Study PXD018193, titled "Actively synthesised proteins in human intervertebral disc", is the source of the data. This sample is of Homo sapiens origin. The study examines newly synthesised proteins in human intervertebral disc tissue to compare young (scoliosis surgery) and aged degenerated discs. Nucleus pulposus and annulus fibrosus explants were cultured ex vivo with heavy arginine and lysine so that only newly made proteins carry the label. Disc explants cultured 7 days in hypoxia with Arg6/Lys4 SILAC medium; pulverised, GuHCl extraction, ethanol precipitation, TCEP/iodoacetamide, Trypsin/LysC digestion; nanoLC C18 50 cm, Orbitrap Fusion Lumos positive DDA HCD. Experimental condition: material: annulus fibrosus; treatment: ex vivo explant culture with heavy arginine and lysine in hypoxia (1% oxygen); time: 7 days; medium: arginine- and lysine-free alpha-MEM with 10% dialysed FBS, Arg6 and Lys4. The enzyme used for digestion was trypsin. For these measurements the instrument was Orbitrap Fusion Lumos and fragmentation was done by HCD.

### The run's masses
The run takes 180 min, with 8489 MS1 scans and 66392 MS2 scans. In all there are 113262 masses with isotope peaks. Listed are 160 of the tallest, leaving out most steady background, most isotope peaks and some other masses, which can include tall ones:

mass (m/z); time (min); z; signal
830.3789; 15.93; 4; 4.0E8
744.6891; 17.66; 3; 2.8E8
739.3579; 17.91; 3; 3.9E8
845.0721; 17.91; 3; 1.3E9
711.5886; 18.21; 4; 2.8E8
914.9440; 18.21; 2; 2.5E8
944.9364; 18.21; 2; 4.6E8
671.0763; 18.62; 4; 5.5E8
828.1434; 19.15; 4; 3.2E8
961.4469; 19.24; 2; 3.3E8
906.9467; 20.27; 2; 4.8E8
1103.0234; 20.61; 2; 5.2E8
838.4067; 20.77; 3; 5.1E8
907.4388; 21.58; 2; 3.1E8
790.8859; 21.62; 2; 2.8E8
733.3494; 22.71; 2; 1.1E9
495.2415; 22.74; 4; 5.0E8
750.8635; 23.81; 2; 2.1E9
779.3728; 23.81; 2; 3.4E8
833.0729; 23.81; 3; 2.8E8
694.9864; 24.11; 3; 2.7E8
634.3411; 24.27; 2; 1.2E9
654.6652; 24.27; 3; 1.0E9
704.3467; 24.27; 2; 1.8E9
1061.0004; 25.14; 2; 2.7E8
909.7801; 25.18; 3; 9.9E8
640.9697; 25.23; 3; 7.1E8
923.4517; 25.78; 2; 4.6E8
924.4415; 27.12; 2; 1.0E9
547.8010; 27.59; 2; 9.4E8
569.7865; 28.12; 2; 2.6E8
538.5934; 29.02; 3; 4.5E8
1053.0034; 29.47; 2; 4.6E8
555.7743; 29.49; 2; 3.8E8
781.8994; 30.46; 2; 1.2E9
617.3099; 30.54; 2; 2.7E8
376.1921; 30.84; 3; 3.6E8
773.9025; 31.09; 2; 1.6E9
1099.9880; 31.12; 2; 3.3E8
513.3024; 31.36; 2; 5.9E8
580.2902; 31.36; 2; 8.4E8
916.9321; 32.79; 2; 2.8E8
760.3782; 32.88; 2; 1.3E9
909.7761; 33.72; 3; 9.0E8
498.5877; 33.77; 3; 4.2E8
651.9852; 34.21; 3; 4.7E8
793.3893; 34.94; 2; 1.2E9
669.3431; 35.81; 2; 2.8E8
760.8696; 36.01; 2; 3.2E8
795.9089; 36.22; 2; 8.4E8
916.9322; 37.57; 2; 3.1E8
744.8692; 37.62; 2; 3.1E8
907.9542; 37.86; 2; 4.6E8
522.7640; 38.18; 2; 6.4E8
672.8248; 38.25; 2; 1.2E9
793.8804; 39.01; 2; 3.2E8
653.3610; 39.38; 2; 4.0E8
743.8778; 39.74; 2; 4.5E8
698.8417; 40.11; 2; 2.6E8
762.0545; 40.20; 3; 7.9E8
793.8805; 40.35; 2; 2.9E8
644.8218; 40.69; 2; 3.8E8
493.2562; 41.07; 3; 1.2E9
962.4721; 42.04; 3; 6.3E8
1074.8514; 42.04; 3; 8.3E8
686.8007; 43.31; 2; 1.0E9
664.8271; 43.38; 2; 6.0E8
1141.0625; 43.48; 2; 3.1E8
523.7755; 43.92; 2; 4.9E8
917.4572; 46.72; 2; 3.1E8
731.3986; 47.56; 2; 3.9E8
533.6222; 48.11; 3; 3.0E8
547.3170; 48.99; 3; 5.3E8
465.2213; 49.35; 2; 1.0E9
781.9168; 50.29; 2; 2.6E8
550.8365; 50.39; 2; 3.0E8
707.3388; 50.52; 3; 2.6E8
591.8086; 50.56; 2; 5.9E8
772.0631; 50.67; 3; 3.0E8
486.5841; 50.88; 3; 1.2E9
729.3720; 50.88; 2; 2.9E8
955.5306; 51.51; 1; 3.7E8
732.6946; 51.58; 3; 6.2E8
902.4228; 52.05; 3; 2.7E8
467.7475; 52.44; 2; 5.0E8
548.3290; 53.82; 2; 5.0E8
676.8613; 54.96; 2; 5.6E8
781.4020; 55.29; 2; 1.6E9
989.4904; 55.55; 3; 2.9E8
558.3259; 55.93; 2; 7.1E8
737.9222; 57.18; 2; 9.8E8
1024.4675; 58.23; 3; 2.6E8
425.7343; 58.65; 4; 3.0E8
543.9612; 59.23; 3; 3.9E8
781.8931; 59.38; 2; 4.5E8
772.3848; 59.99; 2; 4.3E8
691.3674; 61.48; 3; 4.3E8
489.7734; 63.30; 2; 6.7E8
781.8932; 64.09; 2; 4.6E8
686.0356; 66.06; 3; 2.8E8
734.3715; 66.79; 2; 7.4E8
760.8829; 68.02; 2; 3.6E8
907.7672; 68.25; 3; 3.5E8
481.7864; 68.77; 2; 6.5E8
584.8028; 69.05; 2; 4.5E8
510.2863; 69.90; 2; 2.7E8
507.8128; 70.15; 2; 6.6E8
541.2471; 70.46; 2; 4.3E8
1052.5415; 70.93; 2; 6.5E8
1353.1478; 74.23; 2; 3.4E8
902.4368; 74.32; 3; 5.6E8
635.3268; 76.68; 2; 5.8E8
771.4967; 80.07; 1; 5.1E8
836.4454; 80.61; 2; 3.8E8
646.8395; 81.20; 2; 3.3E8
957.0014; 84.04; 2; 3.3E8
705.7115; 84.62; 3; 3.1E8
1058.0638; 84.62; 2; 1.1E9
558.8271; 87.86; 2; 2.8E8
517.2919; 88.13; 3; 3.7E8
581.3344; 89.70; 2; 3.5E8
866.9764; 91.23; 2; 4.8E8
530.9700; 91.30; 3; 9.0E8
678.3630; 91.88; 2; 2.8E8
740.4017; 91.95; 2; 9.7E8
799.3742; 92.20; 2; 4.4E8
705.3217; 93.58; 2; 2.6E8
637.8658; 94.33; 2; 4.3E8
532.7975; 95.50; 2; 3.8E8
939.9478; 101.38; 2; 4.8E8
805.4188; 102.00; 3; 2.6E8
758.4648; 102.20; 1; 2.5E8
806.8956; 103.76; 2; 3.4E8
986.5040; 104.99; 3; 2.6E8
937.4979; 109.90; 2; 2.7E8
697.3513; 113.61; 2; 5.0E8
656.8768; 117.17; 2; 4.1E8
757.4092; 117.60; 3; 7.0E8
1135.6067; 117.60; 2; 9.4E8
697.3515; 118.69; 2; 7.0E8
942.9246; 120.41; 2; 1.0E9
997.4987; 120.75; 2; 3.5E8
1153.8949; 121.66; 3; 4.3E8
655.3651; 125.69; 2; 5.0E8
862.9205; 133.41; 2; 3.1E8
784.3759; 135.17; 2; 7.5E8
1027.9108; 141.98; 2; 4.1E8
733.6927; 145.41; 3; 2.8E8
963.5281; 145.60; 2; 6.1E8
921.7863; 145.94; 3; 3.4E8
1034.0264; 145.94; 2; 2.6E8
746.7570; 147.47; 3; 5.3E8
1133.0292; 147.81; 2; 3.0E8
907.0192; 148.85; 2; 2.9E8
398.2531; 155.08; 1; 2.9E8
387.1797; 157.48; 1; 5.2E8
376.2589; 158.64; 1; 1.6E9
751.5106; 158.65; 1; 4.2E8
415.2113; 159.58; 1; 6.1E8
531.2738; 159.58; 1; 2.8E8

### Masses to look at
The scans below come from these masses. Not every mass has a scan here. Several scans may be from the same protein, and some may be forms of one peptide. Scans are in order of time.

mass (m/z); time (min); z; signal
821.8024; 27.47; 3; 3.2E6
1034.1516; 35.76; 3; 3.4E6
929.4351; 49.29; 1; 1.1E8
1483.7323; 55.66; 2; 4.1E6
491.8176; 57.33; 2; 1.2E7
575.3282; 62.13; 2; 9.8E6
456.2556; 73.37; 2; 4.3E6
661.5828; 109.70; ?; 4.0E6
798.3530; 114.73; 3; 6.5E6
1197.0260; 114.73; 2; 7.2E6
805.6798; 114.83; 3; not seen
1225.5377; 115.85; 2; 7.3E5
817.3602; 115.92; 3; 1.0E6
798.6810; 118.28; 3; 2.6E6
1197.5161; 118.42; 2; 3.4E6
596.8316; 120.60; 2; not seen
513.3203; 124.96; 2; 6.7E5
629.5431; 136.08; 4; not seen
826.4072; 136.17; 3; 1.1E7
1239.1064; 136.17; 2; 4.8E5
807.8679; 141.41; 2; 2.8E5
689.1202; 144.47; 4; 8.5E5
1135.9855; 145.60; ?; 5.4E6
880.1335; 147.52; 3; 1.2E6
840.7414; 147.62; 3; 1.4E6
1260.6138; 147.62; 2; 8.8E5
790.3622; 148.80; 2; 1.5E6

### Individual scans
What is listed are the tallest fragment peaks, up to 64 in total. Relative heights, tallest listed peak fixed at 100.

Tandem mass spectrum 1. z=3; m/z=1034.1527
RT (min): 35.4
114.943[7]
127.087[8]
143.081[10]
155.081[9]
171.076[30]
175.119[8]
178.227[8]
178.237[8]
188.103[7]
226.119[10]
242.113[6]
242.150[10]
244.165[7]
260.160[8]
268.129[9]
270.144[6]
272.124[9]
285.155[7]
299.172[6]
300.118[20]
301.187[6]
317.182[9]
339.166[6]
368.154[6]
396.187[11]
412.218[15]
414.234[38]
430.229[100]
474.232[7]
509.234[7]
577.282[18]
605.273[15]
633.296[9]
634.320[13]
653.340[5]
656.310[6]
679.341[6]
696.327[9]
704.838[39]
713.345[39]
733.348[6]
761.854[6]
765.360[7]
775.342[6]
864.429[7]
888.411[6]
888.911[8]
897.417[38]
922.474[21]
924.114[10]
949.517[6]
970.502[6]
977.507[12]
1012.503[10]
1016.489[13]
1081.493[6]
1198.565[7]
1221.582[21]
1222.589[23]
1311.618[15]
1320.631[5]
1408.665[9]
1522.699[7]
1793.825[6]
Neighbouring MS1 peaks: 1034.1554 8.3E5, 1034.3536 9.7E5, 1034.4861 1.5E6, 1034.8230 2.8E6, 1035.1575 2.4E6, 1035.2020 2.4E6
Leading candidate: GDTGP(ox)P(ox)GPQGLQGLP(ox)GTGGPP(ox)GENGKPGEP(ox)GP(ox)K [0.15]; else GDTGPP(ox)GP(ox)QGLQGLP(ox)GTGGPP(ox)GENGKPGEP(ox)GP(ox)K [0.15]
The peaks do not settle the modification site.
Protein: Collagen alpha-1(III) chain (COL3A1, P02461), if the peptide is right
Fragment annotation under the best match: int. GP-CO at 127.087, int. GP(ox)-CO at 143.081, int. GP at 155.081, int. GP(ox) at 171.076, int. PQ at 226.119, y2-H2O at 242.150, y2 at 260.160, int. P(ox)GP at 268.129, int. TGP(ox) at 272.124, y3-H2O at 299.172, int. P(ox)GE at 300.118, y3 at 317.182, int. P(ox)GPQ at 396.187, y8-H2O++ at 412.218, y4 at 430.229, int. P(ox)P(ox)GPQ at 509.234, y13++ at 656.310, y14++ at 704.838, y7 at 713.345, y15++ at 733.348, y16++ at 761.854, y19-H2O++ at 888.411, y19-NH3++ at 888.911, y19++ at 897.417, y10 at 1012.503, y12 at 1198.565, y13 at 1311.618, y28-NH3++ at 1320.631, y14 at 1408.665, y16 at 1522.699, y19 at 1793.825

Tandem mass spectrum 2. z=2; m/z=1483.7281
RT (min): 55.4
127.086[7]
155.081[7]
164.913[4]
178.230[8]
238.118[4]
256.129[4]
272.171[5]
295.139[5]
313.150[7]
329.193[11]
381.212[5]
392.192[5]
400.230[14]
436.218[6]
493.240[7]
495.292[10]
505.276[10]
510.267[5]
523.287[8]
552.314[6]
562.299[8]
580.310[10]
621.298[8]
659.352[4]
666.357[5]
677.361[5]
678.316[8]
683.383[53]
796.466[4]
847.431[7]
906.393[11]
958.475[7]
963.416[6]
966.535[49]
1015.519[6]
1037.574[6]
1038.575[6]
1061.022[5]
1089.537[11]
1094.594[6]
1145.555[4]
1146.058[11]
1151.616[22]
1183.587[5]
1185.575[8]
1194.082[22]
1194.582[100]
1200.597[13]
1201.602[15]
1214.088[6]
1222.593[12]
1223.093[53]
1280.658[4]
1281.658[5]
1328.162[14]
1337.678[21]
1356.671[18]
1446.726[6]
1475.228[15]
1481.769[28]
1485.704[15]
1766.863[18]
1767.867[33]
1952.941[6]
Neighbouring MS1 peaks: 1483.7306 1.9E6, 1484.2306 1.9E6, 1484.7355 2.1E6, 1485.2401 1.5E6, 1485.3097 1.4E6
Leading candidate: unassigned

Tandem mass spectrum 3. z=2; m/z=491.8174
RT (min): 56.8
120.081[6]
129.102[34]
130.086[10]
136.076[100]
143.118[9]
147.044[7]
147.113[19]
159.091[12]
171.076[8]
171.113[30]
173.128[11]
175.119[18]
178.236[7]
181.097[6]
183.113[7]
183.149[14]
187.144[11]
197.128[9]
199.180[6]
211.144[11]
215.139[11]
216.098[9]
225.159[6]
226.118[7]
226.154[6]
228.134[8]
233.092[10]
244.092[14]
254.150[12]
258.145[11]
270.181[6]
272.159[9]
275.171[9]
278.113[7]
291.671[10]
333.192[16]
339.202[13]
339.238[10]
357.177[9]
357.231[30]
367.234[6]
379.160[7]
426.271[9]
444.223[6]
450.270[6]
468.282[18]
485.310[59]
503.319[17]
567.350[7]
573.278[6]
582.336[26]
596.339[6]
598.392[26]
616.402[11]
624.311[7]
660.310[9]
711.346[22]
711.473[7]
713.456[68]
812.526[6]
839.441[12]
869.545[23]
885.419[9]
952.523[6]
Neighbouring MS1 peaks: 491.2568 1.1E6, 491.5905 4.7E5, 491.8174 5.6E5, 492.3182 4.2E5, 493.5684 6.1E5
Leading candidate: LGTLLPLQK [0.99]
Protein: Leukocyte cell-derived chemotaxin-2 (LECT2, O14960)
Fragment annotation: y1-H2O at 129.102, y1-NH3 at 130.086, a2 at 143.118, y1 at 147.113, b2 at 171.113, b3-H2O at 254.150, y2-NH3 at 258.145, b3 at 272.159, y2 at 275.171, int. PLQ at 339.202, b4-H2O at 367.234, y8-H2O++ at 426.271, y4-NH3 at 468.282, y4 at 485.310, y5 at 598.392, y6 at 711.473, y7 at 812.526, y8 at 869.545

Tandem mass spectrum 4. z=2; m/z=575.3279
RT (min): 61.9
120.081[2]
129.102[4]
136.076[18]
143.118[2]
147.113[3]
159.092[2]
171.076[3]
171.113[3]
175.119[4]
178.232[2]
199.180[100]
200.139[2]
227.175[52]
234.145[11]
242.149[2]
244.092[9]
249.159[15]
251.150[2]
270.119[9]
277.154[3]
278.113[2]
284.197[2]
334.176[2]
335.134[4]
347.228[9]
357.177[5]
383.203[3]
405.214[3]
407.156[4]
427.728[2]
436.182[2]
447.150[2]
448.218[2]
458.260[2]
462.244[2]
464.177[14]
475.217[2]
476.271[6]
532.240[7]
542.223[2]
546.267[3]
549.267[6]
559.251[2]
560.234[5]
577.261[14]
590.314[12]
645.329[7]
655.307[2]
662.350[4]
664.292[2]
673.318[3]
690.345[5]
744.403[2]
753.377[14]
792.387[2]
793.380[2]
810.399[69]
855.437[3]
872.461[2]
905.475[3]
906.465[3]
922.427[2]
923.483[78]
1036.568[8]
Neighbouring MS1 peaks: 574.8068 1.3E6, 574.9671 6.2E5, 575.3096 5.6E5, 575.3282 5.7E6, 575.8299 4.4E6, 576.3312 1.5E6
Leading candidate: LLLGYNEISK [0.99]
Protein: Osteomodulin (OMD, Q99983)
Fragment annotation: y1-H2O at 129.102, imm. Y at 136.076, int. LG-CO at 143.118, y1 at 147.113, int. LG at 171.113, a2 at 199.180, b2 at 227.175, y2 at 234.145, int. NE at 244.092, int. YN at 278.113, int. LLG at 284.197, int. LGY at 334.176, int. GYN at 335.134, y3 at 347.228, int. NEI at 357.177, int. YNE at 407.156, int. LGYN at 448.218, y4-H2O at 458.260, y8++ at 462.244, int. GYNE at 464.177, y4 at 476.271, y5 at 590.314, y6 at 753.377, y7-H2O at 792.387, y7-NH3 at 793.380, y7 at 810.399, y8-H2O at 905.475, y8 at 923.483, y9 at 1036.568

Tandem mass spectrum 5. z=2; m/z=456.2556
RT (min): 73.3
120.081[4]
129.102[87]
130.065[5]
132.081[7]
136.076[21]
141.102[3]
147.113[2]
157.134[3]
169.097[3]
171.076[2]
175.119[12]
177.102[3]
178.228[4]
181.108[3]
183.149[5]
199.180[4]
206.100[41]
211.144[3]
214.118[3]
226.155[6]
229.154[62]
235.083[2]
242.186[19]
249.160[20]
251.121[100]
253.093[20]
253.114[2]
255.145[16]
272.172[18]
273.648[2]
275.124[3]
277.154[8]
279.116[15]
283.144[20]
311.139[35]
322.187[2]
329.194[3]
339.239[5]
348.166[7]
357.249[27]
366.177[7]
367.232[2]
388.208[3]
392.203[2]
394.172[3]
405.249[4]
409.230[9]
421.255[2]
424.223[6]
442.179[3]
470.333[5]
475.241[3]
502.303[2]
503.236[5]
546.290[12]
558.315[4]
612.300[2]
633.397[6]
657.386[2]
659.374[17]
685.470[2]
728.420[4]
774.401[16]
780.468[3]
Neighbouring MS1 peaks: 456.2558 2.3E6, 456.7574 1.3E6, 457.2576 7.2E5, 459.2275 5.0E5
Leading candidate: MFYIKPI [0.98]
Protein: Leukocyte cell-derived chemotaxin-2 (LECT2, O14960)
Fragment annotation: imm. F at 120.081, imm. Y at 136.076, y2-H2O at 211.144, y2 at 229.154, a2 at 251.121, b2 at 279.116, y3-H2O at 339.239, y3 at 357.249, int. YIK at 405.249, int. FYI at 424.223, b3 at 442.179, y4 at 470.333, int. YIKP at 502.303, y5 at 633.397, y6 at 780.468

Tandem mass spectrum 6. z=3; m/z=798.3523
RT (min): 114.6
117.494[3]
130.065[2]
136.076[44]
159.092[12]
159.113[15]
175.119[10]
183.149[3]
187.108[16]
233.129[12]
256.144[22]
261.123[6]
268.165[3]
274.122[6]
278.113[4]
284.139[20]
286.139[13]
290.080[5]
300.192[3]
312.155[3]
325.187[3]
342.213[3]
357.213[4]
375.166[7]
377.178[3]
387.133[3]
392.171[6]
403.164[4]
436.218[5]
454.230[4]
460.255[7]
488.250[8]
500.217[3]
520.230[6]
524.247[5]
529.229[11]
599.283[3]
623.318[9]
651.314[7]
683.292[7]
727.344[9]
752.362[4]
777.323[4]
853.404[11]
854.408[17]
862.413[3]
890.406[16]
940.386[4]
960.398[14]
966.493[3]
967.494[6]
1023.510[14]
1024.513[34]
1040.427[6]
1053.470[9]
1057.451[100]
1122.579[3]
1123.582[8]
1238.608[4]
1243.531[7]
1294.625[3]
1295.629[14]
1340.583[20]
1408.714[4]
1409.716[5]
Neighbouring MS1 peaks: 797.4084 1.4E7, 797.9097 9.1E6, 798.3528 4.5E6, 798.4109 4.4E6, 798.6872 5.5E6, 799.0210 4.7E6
Leading candidate: IC(cam)EPLGGYYPWPYNYQGC(cam)R [0.99]
Protein: Leukocyte cell-derived chemotaxin 1 (CNMD, O75829)
Fragment annotation: imm. Y at 136.076, imm. W at 159.092, y1 at 175.119, int. YP-CO at 233.129, int. PW-CO at 256.144, int. YP at 261.123, int. PLG at 268.165, b2 at 274.122, int. YN at 278.113, int. PW at 284.139, int. C(cam)E at 290.080, int. PLGG at 325.187, a3 at 375.166, int. C(cam)EP at 387.133, y3 at 392.171, b3 at 403.164, int. PLGGY at 488.250, b4 at 500.217, y4 at 520.230, y8++ at 529.229, int. PLGGYY at 651.314, y5 at 683.292, b7 at 727.344, a8 at 862.413, b8 at 890.406, y7 at 960.398, y8-NH3 at 1040.427, b9 at 1053.470, y8 at 1057.451, y9 at 1243.531, y10 at 1340.583
Apparently also in the isolation window: SVLGDVGITEVFSDR, charge 2, m/z 797.41; its peaks: b2 at 187.108, b3 at 300.192, b4 at 357.213, y3 at 377.178, y4 at 524.247, y5 at 623.318, y7 at 853.404, y8 at 966.493, y9 at 1023.510, y10 at 1122.579, y12 at 1294.625

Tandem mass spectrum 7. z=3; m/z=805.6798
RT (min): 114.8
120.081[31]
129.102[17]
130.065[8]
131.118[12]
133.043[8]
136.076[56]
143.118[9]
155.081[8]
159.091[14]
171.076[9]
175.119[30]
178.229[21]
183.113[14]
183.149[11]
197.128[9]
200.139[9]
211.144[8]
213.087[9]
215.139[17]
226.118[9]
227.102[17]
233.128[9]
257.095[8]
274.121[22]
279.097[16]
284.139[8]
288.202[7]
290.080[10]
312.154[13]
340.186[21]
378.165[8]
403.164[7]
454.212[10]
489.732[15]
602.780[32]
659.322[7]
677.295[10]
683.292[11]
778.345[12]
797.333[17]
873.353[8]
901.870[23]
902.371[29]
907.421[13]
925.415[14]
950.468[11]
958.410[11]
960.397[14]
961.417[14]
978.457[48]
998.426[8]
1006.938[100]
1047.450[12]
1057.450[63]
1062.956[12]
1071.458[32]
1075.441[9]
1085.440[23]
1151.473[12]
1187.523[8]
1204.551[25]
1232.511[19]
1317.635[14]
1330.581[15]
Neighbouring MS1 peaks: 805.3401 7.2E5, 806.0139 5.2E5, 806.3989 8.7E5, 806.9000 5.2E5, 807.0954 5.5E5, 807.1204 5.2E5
Leading candidate: no reliable match

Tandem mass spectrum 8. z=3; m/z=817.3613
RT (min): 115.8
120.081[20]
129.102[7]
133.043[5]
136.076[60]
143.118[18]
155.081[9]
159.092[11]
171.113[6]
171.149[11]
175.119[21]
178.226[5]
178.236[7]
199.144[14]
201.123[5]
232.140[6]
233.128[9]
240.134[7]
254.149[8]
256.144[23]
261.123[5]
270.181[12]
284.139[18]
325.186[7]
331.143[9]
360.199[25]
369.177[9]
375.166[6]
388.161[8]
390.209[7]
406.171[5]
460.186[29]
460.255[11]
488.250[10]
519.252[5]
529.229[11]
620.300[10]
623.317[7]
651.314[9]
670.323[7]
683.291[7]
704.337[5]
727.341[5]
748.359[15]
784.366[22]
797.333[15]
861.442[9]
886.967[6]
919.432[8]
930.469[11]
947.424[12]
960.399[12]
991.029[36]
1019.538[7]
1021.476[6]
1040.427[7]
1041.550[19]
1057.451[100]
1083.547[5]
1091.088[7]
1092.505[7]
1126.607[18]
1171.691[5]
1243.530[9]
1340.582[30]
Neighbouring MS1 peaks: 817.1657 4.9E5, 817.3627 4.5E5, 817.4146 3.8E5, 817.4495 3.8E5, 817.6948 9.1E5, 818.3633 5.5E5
Relative to scan 6, this peptide measures about 57.03 Da heavier. Recurring here: that scan's y1, y5, y7, y8, y8++, y9 and y10. Moved by the same mass: scan 6's b2 to 331.143, b3 to 460.186, b7 to 784.366, b8 to 947.424.
Leading candidate: (cam)-IC(cam)EPLGGYYPWPYNYQGC(cam)R [0.90]
Protein: Leukocyte cell-derived chemotaxin 1 (CNMD, O75829)
Fragment annotation: imm. C(cam) at 133.043, imm. Y at 136.076, a1 at 143.118, imm. W at 159.092, b1 at 171.113, y1 at 175.119, int. YP-CO at 233.128, int. PW-CO at 256.144, int. YP at 261.123, int. PW at 284.139, int. PLGG at 325.186, b2 at 331.143, int. PYN at 375.166, int. NYQ at 406.171, b3 at 460.186, int. PLGGY at 488.250, y8++ at 529.229, int. PLGGYY at 651.314, b5 at 670.323, y5 at 683.291, b6 at 727.341, b7 at 784.366, y6 at 797.333, a8 at 919.432, b8 at 947.424, y7 at 960.399, y8-NH3 at 1040.427, y8 at 1057.451, y9 at 1243.530, y10 at 1340.582

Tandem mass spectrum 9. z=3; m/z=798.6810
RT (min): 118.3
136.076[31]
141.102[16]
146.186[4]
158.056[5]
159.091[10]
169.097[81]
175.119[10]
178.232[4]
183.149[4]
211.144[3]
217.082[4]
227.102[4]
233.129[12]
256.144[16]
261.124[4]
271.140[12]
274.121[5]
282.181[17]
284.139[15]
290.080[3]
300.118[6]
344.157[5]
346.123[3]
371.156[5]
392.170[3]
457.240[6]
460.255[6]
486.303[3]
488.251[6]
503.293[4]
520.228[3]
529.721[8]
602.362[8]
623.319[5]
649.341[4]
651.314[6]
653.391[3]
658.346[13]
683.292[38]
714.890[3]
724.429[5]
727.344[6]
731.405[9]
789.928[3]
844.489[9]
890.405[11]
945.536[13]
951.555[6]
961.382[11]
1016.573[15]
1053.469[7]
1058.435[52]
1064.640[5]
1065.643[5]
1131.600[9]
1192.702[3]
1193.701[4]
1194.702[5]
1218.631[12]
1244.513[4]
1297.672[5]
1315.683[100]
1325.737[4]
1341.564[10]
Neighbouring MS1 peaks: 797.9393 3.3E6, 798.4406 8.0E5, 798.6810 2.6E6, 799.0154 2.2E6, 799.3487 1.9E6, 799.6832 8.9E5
Against scan 6, this peptide measures about 0.99 Da heavier. The peaks in common include scan 6's b2, b7, b8, b9, y1, y3, y4 and y5. Moved by the same mass, divided by the ion's charge: that scan's y7 to 961.382, y8 to 1058.435, y8++ to 529.721, y9 to 1244.513, y10 to 1341.564.
Leading candidate: IC(cam)EPLGGYYPWPYN(deam)YQGC(cam)R [0.98]
Protein: Leukocyte cell-derived chemotaxin 1 (CNMD, O75829)
Fragment annotation: imm. Y at 136.076, imm. W at 159.091, y1 at 175.119, b2 at 274.121, y3 at 392.170, int. PLGGY at 488.251, y4 at 520.228, y8++ at 529.721, int. PLGGYY at 651.314, y5 at 683.292, b7 at 727.344, b8 at 890.405, y7 at 961.382, b9 at 1053.469, y8 at 1058.435, y9 at 1244.513, y10 at 1341.564

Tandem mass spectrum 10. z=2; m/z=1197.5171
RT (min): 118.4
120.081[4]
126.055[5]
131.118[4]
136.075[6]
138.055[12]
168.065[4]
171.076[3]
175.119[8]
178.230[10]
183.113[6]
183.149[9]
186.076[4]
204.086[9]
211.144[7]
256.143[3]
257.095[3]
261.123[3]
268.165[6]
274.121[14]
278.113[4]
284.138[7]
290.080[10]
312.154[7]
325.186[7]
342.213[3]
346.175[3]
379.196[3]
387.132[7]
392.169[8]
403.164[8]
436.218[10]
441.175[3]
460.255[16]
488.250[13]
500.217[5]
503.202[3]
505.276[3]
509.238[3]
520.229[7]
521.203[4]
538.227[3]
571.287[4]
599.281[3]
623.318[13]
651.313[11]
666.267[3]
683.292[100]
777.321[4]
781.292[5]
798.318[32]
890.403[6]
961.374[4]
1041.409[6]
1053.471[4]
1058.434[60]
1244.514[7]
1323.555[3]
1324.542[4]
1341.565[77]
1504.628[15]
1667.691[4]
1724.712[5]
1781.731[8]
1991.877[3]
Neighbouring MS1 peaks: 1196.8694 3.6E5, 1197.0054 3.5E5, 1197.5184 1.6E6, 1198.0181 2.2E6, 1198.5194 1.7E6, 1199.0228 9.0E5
Same neutral mass as scan 9, in a different charge state and at about the same time. Recurring here: that scan's y1, y3, y4, y5, y7, y8, y9 and y10.
Leading candidate: IC(cam)EPLGGYYPWPYN(deam)YQGC(cam)R [0.99]
Protein: Leukocyte cell-derived chemotaxin 1 (CNMD, O75829)
Fragment annotation: imm. Y at 136.075, y1 at 175.119, int. PL-CO at 183.149, int. PL at 211.144, int. PW-CO at 256.143, int. YP at 261.123, int. PLG at 268.165, b2 at 274.121, int. GGY at 278.113, int. PW at 284.138, int. C(cam)E at 290.080, int. PLGG at 325.186, int. C(cam)EP at 387.132, y3 at 392.169, b3 at 403.164, int. GGYY at 441.175, int. PLGGY at 488.250, b4 at 500.217, y4-NH3 at 503.202, y4 at 520.229, int. PLGGYY at 651.313, y5-NH3 at 666.267, y5 at 683.292, y6-NH3 at 781.292, y6 at 798.318, b8 at 890.403, y7 at 961.374, y8-NH3 at 1041.409, b9 at 1053.471, y8 at 1058.434, y9 at 1244.514, y10-NH3 at 1324.542, y10 at 1341.565, y11 at 1504.628, y12 at 1667.691, y13 at 1724.712, y14 at 1781.731, y16 at 1991.877

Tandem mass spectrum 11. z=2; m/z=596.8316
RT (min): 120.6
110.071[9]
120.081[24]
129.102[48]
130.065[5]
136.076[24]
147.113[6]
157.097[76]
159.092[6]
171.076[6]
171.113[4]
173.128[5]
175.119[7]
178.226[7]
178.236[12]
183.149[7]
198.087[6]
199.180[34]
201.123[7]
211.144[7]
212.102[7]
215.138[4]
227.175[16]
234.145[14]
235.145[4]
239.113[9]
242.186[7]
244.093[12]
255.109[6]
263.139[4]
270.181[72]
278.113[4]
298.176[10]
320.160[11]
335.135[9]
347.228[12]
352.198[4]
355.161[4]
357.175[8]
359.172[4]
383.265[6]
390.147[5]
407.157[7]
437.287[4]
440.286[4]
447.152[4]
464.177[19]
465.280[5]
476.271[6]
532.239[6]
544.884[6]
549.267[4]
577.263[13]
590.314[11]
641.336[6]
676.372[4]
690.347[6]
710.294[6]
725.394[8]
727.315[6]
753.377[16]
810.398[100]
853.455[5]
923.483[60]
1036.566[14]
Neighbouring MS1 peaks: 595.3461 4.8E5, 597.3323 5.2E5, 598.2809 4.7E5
Relative to scan 4, the neutral mass is about 43.01 Da heavier. The peaks in common include that scan's y2, y3, y4, y5, y6, y7, y8 and y9. Shifted by that mass: scan 4's b2 to 270.181.
Leading candidate: (carb)-LLLGYNEISK [0.90]
Protein: Osteomodulin (OMD, Q99983)
Fragment annotation: a1 at 129.102, imm. Y at 136.076, y1 at 147.113, b1 at 157.097, int. LG at 171.113, int. IS-CO at 173.128, int. LL-CO at 199.180, int. IS at 201.123, int. LL at 227.175, y2 at 234.145, a2 at 242.186, int. NE at 244.093, b2 at 270.181, int. YN at 278.113, int. GYN at 335.135, y3 at 347.228, int. NEI at 357.175, b3 at 383.265, int. YNE at 407.157, b4 at 440.286, int. GYNE at 464.177, y4 at 476.271, y5 at 590.314, y6 at 753.377, y7 at 810.398, y8 at 923.483, y9 at 1036.566

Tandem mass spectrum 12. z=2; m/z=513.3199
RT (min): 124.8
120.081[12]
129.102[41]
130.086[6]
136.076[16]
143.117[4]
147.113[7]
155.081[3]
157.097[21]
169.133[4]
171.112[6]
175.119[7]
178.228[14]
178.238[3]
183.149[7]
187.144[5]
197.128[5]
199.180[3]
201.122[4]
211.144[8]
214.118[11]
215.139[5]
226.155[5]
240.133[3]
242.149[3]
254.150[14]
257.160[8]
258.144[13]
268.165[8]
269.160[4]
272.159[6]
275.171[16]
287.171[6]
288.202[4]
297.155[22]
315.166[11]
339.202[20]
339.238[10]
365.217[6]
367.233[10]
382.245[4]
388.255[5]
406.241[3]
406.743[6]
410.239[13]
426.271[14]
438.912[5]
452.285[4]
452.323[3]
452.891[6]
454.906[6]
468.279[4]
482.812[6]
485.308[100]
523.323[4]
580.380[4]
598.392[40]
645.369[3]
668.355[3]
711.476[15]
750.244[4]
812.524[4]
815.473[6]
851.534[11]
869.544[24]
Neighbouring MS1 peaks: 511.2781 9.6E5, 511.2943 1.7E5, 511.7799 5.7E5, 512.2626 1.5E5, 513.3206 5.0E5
Against scan 3, the neutral mass is about 43.00 Da heavier. Recurring here: scan 3's y1, y2, y4, y5, y6, y7 and y8. Moved by the same mass: that scan's b2 to 214.118, b3 to 315.166.
Leading candidate: (carb)-LGTLLPLQK [0.85]
Protein: Leukocyte cell-derived chemotaxin-2 (LECT2, O14960)
Fragment annotation: a1 at 129.102, y1-NH3 at 130.086, y1 at 147.113, b1 at 157.097, int. LP-CO at 183.149, int. TL-CO at 187.144, int. TL-H2O at 197.128, int. LP at 211.144, b2 at 214.118, int. TL at 215.139, int. LQ at 242.149, int. GTL-H2O at 254.150, y2-H2O at 257.160, y2-NH3 at 258.144, int. GTL at 272.159, y2 at 275.171, a3 at 287.171, b3-H2O at 297.155, b3 at 315.166, int. PLQ at 339.202, y3 at 388.255, b4-H2O at 410.239, y8-H2O++ at 426.271, int. LPLQ at 452.285, y4-NH3 at 468.279, y4 at 485.308, b5-H2O at 523.323, y5 at 598.392, y6 at 711.476, y7 at 812.524, y8-H2O at 851.534, y8 at 869.544

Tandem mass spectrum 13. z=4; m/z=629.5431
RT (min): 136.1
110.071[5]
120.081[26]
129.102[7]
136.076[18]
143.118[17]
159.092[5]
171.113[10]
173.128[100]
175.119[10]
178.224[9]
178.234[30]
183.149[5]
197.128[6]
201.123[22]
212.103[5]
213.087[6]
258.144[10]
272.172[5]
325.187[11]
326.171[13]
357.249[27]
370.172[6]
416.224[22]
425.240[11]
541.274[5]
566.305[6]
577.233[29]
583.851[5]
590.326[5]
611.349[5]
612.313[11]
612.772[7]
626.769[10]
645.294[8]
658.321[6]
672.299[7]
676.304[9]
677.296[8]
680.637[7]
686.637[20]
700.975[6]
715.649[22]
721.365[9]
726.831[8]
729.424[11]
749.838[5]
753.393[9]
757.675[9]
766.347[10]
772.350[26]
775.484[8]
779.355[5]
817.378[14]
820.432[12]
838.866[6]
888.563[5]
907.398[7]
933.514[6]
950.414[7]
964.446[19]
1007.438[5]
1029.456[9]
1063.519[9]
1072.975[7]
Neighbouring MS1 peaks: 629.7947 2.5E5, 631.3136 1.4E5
Leading candidate: SLGISPFHEFAEVVFTANDSGPR + a calcium ion in place of two protons (+37.947 Da) (site open) [0.90]
Protein: Transthyretin (TTR, O46375, Bos taurus), a common contaminant
Fragment annotation: imm. H at 110.071, imm. F at 120.081, int. LG-CO at 143.118, int. LG at 171.113, a2 at 173.128, y1 at 175.119, b2 at 201.123, b3 at 258.144, y2 at 272.172, y4 at 416.224, y6 at 645.294, b12++ at 677.296, y18+++ at 686.637, y19+++ at 715.649, b13++ at 726.831, y21+++ at 772.350, y8 at 817.378, y15++ at 838.866, y16++ at 907.398, y9 at 964.446, y18++ at 1029.456, y10 at 1063.519, y19++ at 1072.975

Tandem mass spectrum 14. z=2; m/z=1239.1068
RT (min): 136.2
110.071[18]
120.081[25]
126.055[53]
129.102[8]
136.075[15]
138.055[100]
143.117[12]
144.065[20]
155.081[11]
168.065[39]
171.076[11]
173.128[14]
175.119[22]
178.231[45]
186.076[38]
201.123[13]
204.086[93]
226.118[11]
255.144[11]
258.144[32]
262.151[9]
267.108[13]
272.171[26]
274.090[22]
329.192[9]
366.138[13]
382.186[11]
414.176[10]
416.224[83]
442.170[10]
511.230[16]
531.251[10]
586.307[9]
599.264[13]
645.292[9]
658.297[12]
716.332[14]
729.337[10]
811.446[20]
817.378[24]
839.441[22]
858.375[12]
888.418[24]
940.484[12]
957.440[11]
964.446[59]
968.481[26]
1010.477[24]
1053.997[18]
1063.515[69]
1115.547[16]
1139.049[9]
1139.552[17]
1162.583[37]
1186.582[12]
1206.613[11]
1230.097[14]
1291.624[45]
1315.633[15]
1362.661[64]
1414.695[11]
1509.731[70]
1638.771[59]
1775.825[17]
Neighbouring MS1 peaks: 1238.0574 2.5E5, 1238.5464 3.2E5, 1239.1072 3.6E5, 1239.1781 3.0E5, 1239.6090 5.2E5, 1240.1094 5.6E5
Against scan 13, the neutral mass is about 37.94 Da lighter. Recurring here: scan 13's b3, y1, y2, y4, y6, y8, y9 and y10. Moved by the same mass, divided by the ion's charge: that scan's y16++ to 888.418, y18++ to 1010.477, y19++ to 1053.997.
Leading candidate: SLGISPFHEFAEVVFTANDSGPR [0.99]
Protein: Transthyretin (TTR, O46375, Bos taurus), a common contaminant
Fragment annotation: imm. H at 110.071, imm. F at 120.081, int. GP at 155.081, a2 at 173.128, y1 at 175.119, b2 at 201.123, y2-NH3 at 255.144, b3 at 258.144, int. HE at 267.108, y2 at 272.171, y3 at 329.192, int. PFH at 382.186, int. FHE at 414.176, y4 at 416.224, int. PFHE at 511.230, y5 at 531.251, y6 at 645.292, int. PFHEF at 658.297, y7 at 716.332, int. PFHEFA at 729.337, a8 at 811.446, y8 at 817.378, b8 at 839.441, y16++ at 888.418, a9 at 940.484, y9 at 964.446, b9 at 968.481, y18++ at 1010.477, y19++ at 1053.997, y10 at 1063.515, b10 at 1115.547, y21++ at 1139.049, y21++ 13C at 1139.552, y11 at 1162.583, b11 at 1186.582, p-H2O++ at 1230.097, y12 at 1291.624, b12 at 1315.633, y13 at 1362.661, b13 at 1414.695, y14 at 1509.731, y15 at 1638.771, y16 at 1775.825

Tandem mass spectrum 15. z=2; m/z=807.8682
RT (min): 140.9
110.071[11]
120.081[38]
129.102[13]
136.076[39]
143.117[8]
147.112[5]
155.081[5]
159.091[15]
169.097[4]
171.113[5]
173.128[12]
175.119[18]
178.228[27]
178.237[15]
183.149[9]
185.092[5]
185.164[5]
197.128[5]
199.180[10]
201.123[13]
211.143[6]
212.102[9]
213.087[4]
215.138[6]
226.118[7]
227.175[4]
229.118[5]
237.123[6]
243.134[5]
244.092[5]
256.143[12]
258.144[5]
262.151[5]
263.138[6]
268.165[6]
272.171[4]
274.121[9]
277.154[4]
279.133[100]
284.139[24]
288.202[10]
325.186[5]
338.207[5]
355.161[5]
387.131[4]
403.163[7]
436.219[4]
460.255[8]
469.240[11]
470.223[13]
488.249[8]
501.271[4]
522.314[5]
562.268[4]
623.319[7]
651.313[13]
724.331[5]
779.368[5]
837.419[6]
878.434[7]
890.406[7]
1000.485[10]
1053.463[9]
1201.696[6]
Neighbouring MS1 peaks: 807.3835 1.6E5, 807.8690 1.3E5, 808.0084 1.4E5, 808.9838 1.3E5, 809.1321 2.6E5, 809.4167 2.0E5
Against scan 6, this peptide measures about 778.31 Da lighter. Recurring here: that scan's b2, b3, b8 and b9. Moved by the same mass: scan 6's y8 to 279.133 (y2 here), y10 to 562.268 (y4 here).
Leading candidate: IC(cam)EPLGGYYPWPY [0.60]
Protein: Leukocyte cell-derived chemotaxin 1 (CNMD, O75829), if the peptide is right
Fragment annotation: imm. Y at 136.076, imm. W at 159.091, int. PLG at 268.165, b2 at 274.121, y2 at 279.133, int. PLGG at 325.186, int. C(cam)EP at 387.131, b3 at 403.163, int. PLGGY at 488.249, y4 at 562.268, int. PLGGYY at 651.313, b8 at 890.406, b9 at 1053.463

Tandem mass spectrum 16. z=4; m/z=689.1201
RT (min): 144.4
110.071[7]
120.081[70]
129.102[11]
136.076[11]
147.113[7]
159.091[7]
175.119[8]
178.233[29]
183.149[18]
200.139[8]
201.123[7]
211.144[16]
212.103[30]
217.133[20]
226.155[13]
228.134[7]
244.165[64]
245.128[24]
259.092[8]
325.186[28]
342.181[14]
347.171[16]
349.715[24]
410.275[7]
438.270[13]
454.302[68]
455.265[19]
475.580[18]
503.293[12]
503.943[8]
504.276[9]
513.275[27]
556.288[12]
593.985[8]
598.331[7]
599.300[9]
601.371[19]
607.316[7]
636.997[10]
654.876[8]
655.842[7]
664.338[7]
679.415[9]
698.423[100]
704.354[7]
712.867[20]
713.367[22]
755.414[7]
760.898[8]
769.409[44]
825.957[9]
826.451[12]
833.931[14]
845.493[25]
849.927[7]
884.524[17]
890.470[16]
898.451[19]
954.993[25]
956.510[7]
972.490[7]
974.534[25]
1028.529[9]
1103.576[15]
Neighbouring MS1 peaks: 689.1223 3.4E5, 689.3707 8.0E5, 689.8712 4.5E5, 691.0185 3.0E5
Leading candidate: LPNLLQLHLEHNN(deam)LEEFPFPLPK [0.55]; else LPNLLQLHLEHN(deam)NLEEFPFPLPK [0.40]
The peaks do not settle the modification site.
Protein: Osteomodulin (OMD, Q99983)
Fragment annotation under the best match: imm. H at 110.071, imm. F at 120.081, y1-H2O at 129.102, y1 at 147.113, a2 at 183.149, int. NL-CO at 200.139, b2 at 211.144, int. PN at 212.103, int. FP-CO at 217.133, y2-H2O at 226.155, int. NL at 228.134, y2 at 244.165, int. FP at 245.128, int. EE at 259.092, b3 at 325.186, int. PFP at 342.181, y6++ at 349.715, a4 at 410.275, b4 at 438.270, y4 at 454.302, int. PFPL at 455.265, b13+++ at 513.275, b15+++ at 593.985, y5 at 601.371, b16+++ at 636.997, b11++ at 654.876, b6 at 679.415, y6 at 698.423, b13-NH3++ at 760.898, b13++ at 769.409, b14++ at 825.957, y7 at 845.493, b15++ at 890.470, b16++ at 954.993, y16-H2O++ at 972.490, y8 at 974.534, b17++ at 1028.529, y9 at 1103.576

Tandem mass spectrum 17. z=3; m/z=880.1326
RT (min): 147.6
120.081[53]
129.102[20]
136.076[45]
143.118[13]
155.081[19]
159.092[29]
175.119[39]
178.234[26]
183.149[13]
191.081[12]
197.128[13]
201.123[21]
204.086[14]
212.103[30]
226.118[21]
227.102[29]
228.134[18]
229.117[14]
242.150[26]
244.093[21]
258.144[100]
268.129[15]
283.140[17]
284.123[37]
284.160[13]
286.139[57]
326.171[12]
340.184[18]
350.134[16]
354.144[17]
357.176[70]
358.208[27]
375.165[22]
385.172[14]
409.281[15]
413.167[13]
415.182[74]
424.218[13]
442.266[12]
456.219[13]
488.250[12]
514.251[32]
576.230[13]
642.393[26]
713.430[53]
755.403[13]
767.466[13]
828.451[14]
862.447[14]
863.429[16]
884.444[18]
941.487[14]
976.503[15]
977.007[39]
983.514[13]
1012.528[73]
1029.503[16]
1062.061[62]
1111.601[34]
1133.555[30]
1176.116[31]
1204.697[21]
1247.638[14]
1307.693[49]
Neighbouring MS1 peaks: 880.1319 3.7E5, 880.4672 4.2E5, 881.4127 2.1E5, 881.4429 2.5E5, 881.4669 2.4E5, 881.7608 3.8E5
Leading candidate: LQDIPYNIFNLPNIVELSVGHN(deam)K [0.80]
Protein: Osteomodulin (OMD, Q99983), if the peptide is right
Fragment annotation: imm. F at 120.081, y1-H2O at 129.102, imm. Y at 136.076, b2 at 242.150, b3 at 357.176, y4 at 456.219, y7 at 755.403, y8 at 884.444, y9 at 983.514, y12 at 1307.693

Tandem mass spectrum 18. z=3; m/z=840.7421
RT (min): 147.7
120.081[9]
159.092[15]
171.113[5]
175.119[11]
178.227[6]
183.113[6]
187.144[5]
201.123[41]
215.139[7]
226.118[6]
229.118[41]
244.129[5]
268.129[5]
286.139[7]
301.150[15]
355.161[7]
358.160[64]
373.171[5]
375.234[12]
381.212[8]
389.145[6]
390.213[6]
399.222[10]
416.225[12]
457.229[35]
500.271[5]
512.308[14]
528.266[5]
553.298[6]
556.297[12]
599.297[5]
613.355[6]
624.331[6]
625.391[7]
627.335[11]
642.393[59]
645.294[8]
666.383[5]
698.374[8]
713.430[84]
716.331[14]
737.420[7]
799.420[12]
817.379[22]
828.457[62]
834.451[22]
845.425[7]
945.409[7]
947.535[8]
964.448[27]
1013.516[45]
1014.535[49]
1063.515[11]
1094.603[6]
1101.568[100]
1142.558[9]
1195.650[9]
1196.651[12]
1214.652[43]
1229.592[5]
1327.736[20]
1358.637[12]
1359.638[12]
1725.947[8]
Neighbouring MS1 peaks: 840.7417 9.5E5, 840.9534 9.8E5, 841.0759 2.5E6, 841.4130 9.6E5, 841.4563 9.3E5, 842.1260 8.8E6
Leading candidate: (carb)-SLGISPFHEFAEVVFTANDSGPR [0.40]
Protein: Transthyretin (TTR, O46375, Bos taurus), a common contaminant, if the peptide is right
Fragment annotation: imm. F at 120.081, y1 at 175.119, b2-H2O at 226.118, b2 at 244.129, b3 at 301.150, y4 at 416.225, y6 at 645.294, y7 at 716.331, y8 at 817.379, y9 at 964.448, y10 at 1063.515, b11 at 1229.592, b12 at 1358.637, b12 13C at 1359.638

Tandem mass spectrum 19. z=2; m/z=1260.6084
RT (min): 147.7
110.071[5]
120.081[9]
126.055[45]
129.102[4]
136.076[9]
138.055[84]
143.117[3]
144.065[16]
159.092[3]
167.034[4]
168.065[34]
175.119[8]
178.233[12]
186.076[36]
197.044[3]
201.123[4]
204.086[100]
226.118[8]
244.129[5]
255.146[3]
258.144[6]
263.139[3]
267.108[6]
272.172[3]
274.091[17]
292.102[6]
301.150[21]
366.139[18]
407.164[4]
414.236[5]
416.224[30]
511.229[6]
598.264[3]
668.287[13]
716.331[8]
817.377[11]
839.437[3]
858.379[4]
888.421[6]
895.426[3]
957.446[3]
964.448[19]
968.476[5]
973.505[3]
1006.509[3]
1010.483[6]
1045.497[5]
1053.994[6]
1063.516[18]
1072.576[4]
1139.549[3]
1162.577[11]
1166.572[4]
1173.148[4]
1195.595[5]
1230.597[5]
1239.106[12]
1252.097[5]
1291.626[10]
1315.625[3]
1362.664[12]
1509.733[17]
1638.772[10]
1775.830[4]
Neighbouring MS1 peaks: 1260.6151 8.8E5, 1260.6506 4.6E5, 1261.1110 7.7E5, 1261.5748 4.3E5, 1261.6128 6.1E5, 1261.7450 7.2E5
Compared with scan 14, the neutral mass is about 43.00 Da heavier. The peaks in common include scan 14's y12, y13, y14, y15, y16, y16++, y18++ and y19++. Moved by the same mass: that scan's b2 to 244.129, b3 to 301.150.
Leading candidate: (carb)-SLGISPFHEFAEVVFTANDSGPR [0.90]
Protein: Transthyretin (TTR, O46375, Bos taurus), a common contaminant
Fragment annotation: imm. H at 110.071, imm. F at 120.081, y1 at 175.119, b2-H2O at 226.118, b2 at 244.129, y2-NH3 at 255.146, int. GIS at 258.144, y2 at 272.172, b3 at 301.150, b4 at 414.236, y4 at 416.224, int. PFHE at 511.229, y7 at 716.331, y8 at 817.377, y16++ at 888.421, y9 at 964.448, y18++ at 1010.483, y10-H2O at 1045.497, y19++ at 1053.994, y10 at 1063.516, y11 at 1162.577, y22++ at 1195.595, p-NH3++ at 1252.097, y12 at 1291.626, y13 at 1362.664, y14 at 1509.733, y15 at 1638.772, y16 at 1775.830

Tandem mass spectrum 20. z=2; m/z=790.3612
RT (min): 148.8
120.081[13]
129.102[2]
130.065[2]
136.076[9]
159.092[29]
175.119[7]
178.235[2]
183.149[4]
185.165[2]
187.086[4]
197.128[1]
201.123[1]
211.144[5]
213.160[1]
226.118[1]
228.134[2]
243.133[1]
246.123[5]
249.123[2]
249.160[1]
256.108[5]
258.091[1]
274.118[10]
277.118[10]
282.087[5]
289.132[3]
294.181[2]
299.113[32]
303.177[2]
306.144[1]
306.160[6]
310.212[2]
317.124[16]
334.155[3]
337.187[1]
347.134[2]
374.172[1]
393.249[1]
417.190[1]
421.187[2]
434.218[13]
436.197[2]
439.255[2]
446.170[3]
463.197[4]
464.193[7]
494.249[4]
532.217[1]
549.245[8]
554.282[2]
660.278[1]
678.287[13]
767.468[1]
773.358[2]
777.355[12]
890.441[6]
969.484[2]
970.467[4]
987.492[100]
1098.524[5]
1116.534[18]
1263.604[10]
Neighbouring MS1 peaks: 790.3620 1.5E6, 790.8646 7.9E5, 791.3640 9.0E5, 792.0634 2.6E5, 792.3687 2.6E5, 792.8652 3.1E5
Leading candidate: (carb)-SWFEPLVEDMQR [0.90]
Protein: Apolipoprotein E (APOE, P02649)
Fragment annotation: imm. F at 120.081, imm. W at 159.092, y1 at 175.119, int. PL-CO at 183.149, int. LV-CO at 185.165, int. PL at 211.144, int. LV at 213.160, int. FE-CO at 249.123, int. FE at 277.118, a2 at 289.132, b2-H2O at 299.113, y2 at 303.177, int. WF-CO at 306.160, int. PLV at 310.212, b2 at 317.124, int. WF at 334.155, int. FEP at 374.172, y3-NH3 at 417.190, y3 at 434.218, a3 at 436.197, int. EPLV at 439.255, int. WFE at 463.197, b3 at 464.193, y8++ at 494.249, y4-NH3 at 532.217, y4 at 549.245, int. PLVED at 554.282, y5-H2O at 660.278, y5 at 678.287, y6 at 777.355, y7 at 890.441, y8-H2O at 969.484, y8-NH3 at 970.467, y8 at 987.492, y9-H2O at 1098.524, y9 at 1116.534, y10 at 1263.604

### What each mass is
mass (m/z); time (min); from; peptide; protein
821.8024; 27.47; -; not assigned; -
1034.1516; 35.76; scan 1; GDTGP(ox)P(ox)GPQGLQGLP(ox)GTGGPP(ox)GENGKPGEP(ox)GP(ox)K (only a guess); COL3A1, if the peptide is right
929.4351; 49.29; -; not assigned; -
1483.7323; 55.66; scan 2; not assigned; -
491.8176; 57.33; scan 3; LGTLLPLQK; LECT2
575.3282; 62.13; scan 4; LLLGYNEISK; OMD
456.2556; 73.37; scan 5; MFYIKPI; LECT2
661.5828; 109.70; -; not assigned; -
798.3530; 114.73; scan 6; IC(cam)EPLGGYYPWPYNYQGC(cam)R; CNMD
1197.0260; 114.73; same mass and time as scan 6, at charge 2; IC(cam)EPLGGYYPWPYNYQGC(cam)R; CNMD
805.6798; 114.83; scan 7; not assigned; -
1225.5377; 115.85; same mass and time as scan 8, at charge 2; (cam)-IC(cam)EPLGGYYPWPYNYQGC(cam)R; CNMD
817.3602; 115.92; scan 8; (cam)-IC(cam)EPLGGYYPWPYNYQGC(cam)R; CNMD
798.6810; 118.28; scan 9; IC(cam)EPLGGYYPWPYN(deam)YQGC(cam)R; CNMD
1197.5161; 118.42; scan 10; IC(cam)EPLGGYYPWPYN(deam)YQGC(cam)R; CNMD
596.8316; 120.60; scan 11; (carb)-LLLGYNEISK; OMD
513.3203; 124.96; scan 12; (carb)-LGTLLPLQK; LECT2
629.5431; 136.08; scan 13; SLGISPFHEFAEVVFTANDSGPR with a calcium ion in place of two protons (+37.947 Da) (unlocalised); TTR of Bos taurus, a contaminant
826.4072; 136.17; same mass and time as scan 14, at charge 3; SLGISPFHEFAEVVFTANDSGPR; TTR of Bos taurus, a contaminant
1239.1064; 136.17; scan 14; SLGISPFHEFAEVVFTANDSGPR; TTR of Bos taurus, a contaminant
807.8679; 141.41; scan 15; IC(cam)EPLGGYYPWPY (uncertain); CNMD, if the peptide is right
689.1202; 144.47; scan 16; LPNLLQLHLEHNN(deam)LEEFPFPLPK (site uncertain); OMD
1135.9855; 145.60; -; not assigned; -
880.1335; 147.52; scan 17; LQDIPYNIFNLPNIVELSVGHN(deam)K (uncertain); OMD, if the peptide is right
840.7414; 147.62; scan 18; (carb)-SLGISPFHEFAEVVFTANDSGPR (only a guess); TTR of Bos taurus, a contaminant, if the peptide is right
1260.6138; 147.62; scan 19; (carb)-SLGISPFHEFAEVVFTANDSGPR; TTR of Bos taurus, a contaminant
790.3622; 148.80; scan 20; (carb)-SWFEPLVEDMQR; APOE

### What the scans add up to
- Scans 3, 5 and 12: 2 peptides of Leukocyte cell-derived chemotaxin-2 (LECT2, O14960). These scans cover residues 102-108 and 120-128 of its 151 residues.
- Scans 4, 11 and 16: 2 peptides of Osteomodulin (OMD, Q99983). These scans cover residues 140-162 and 167-176 of its 421 residues. Scan 17 may belong here too.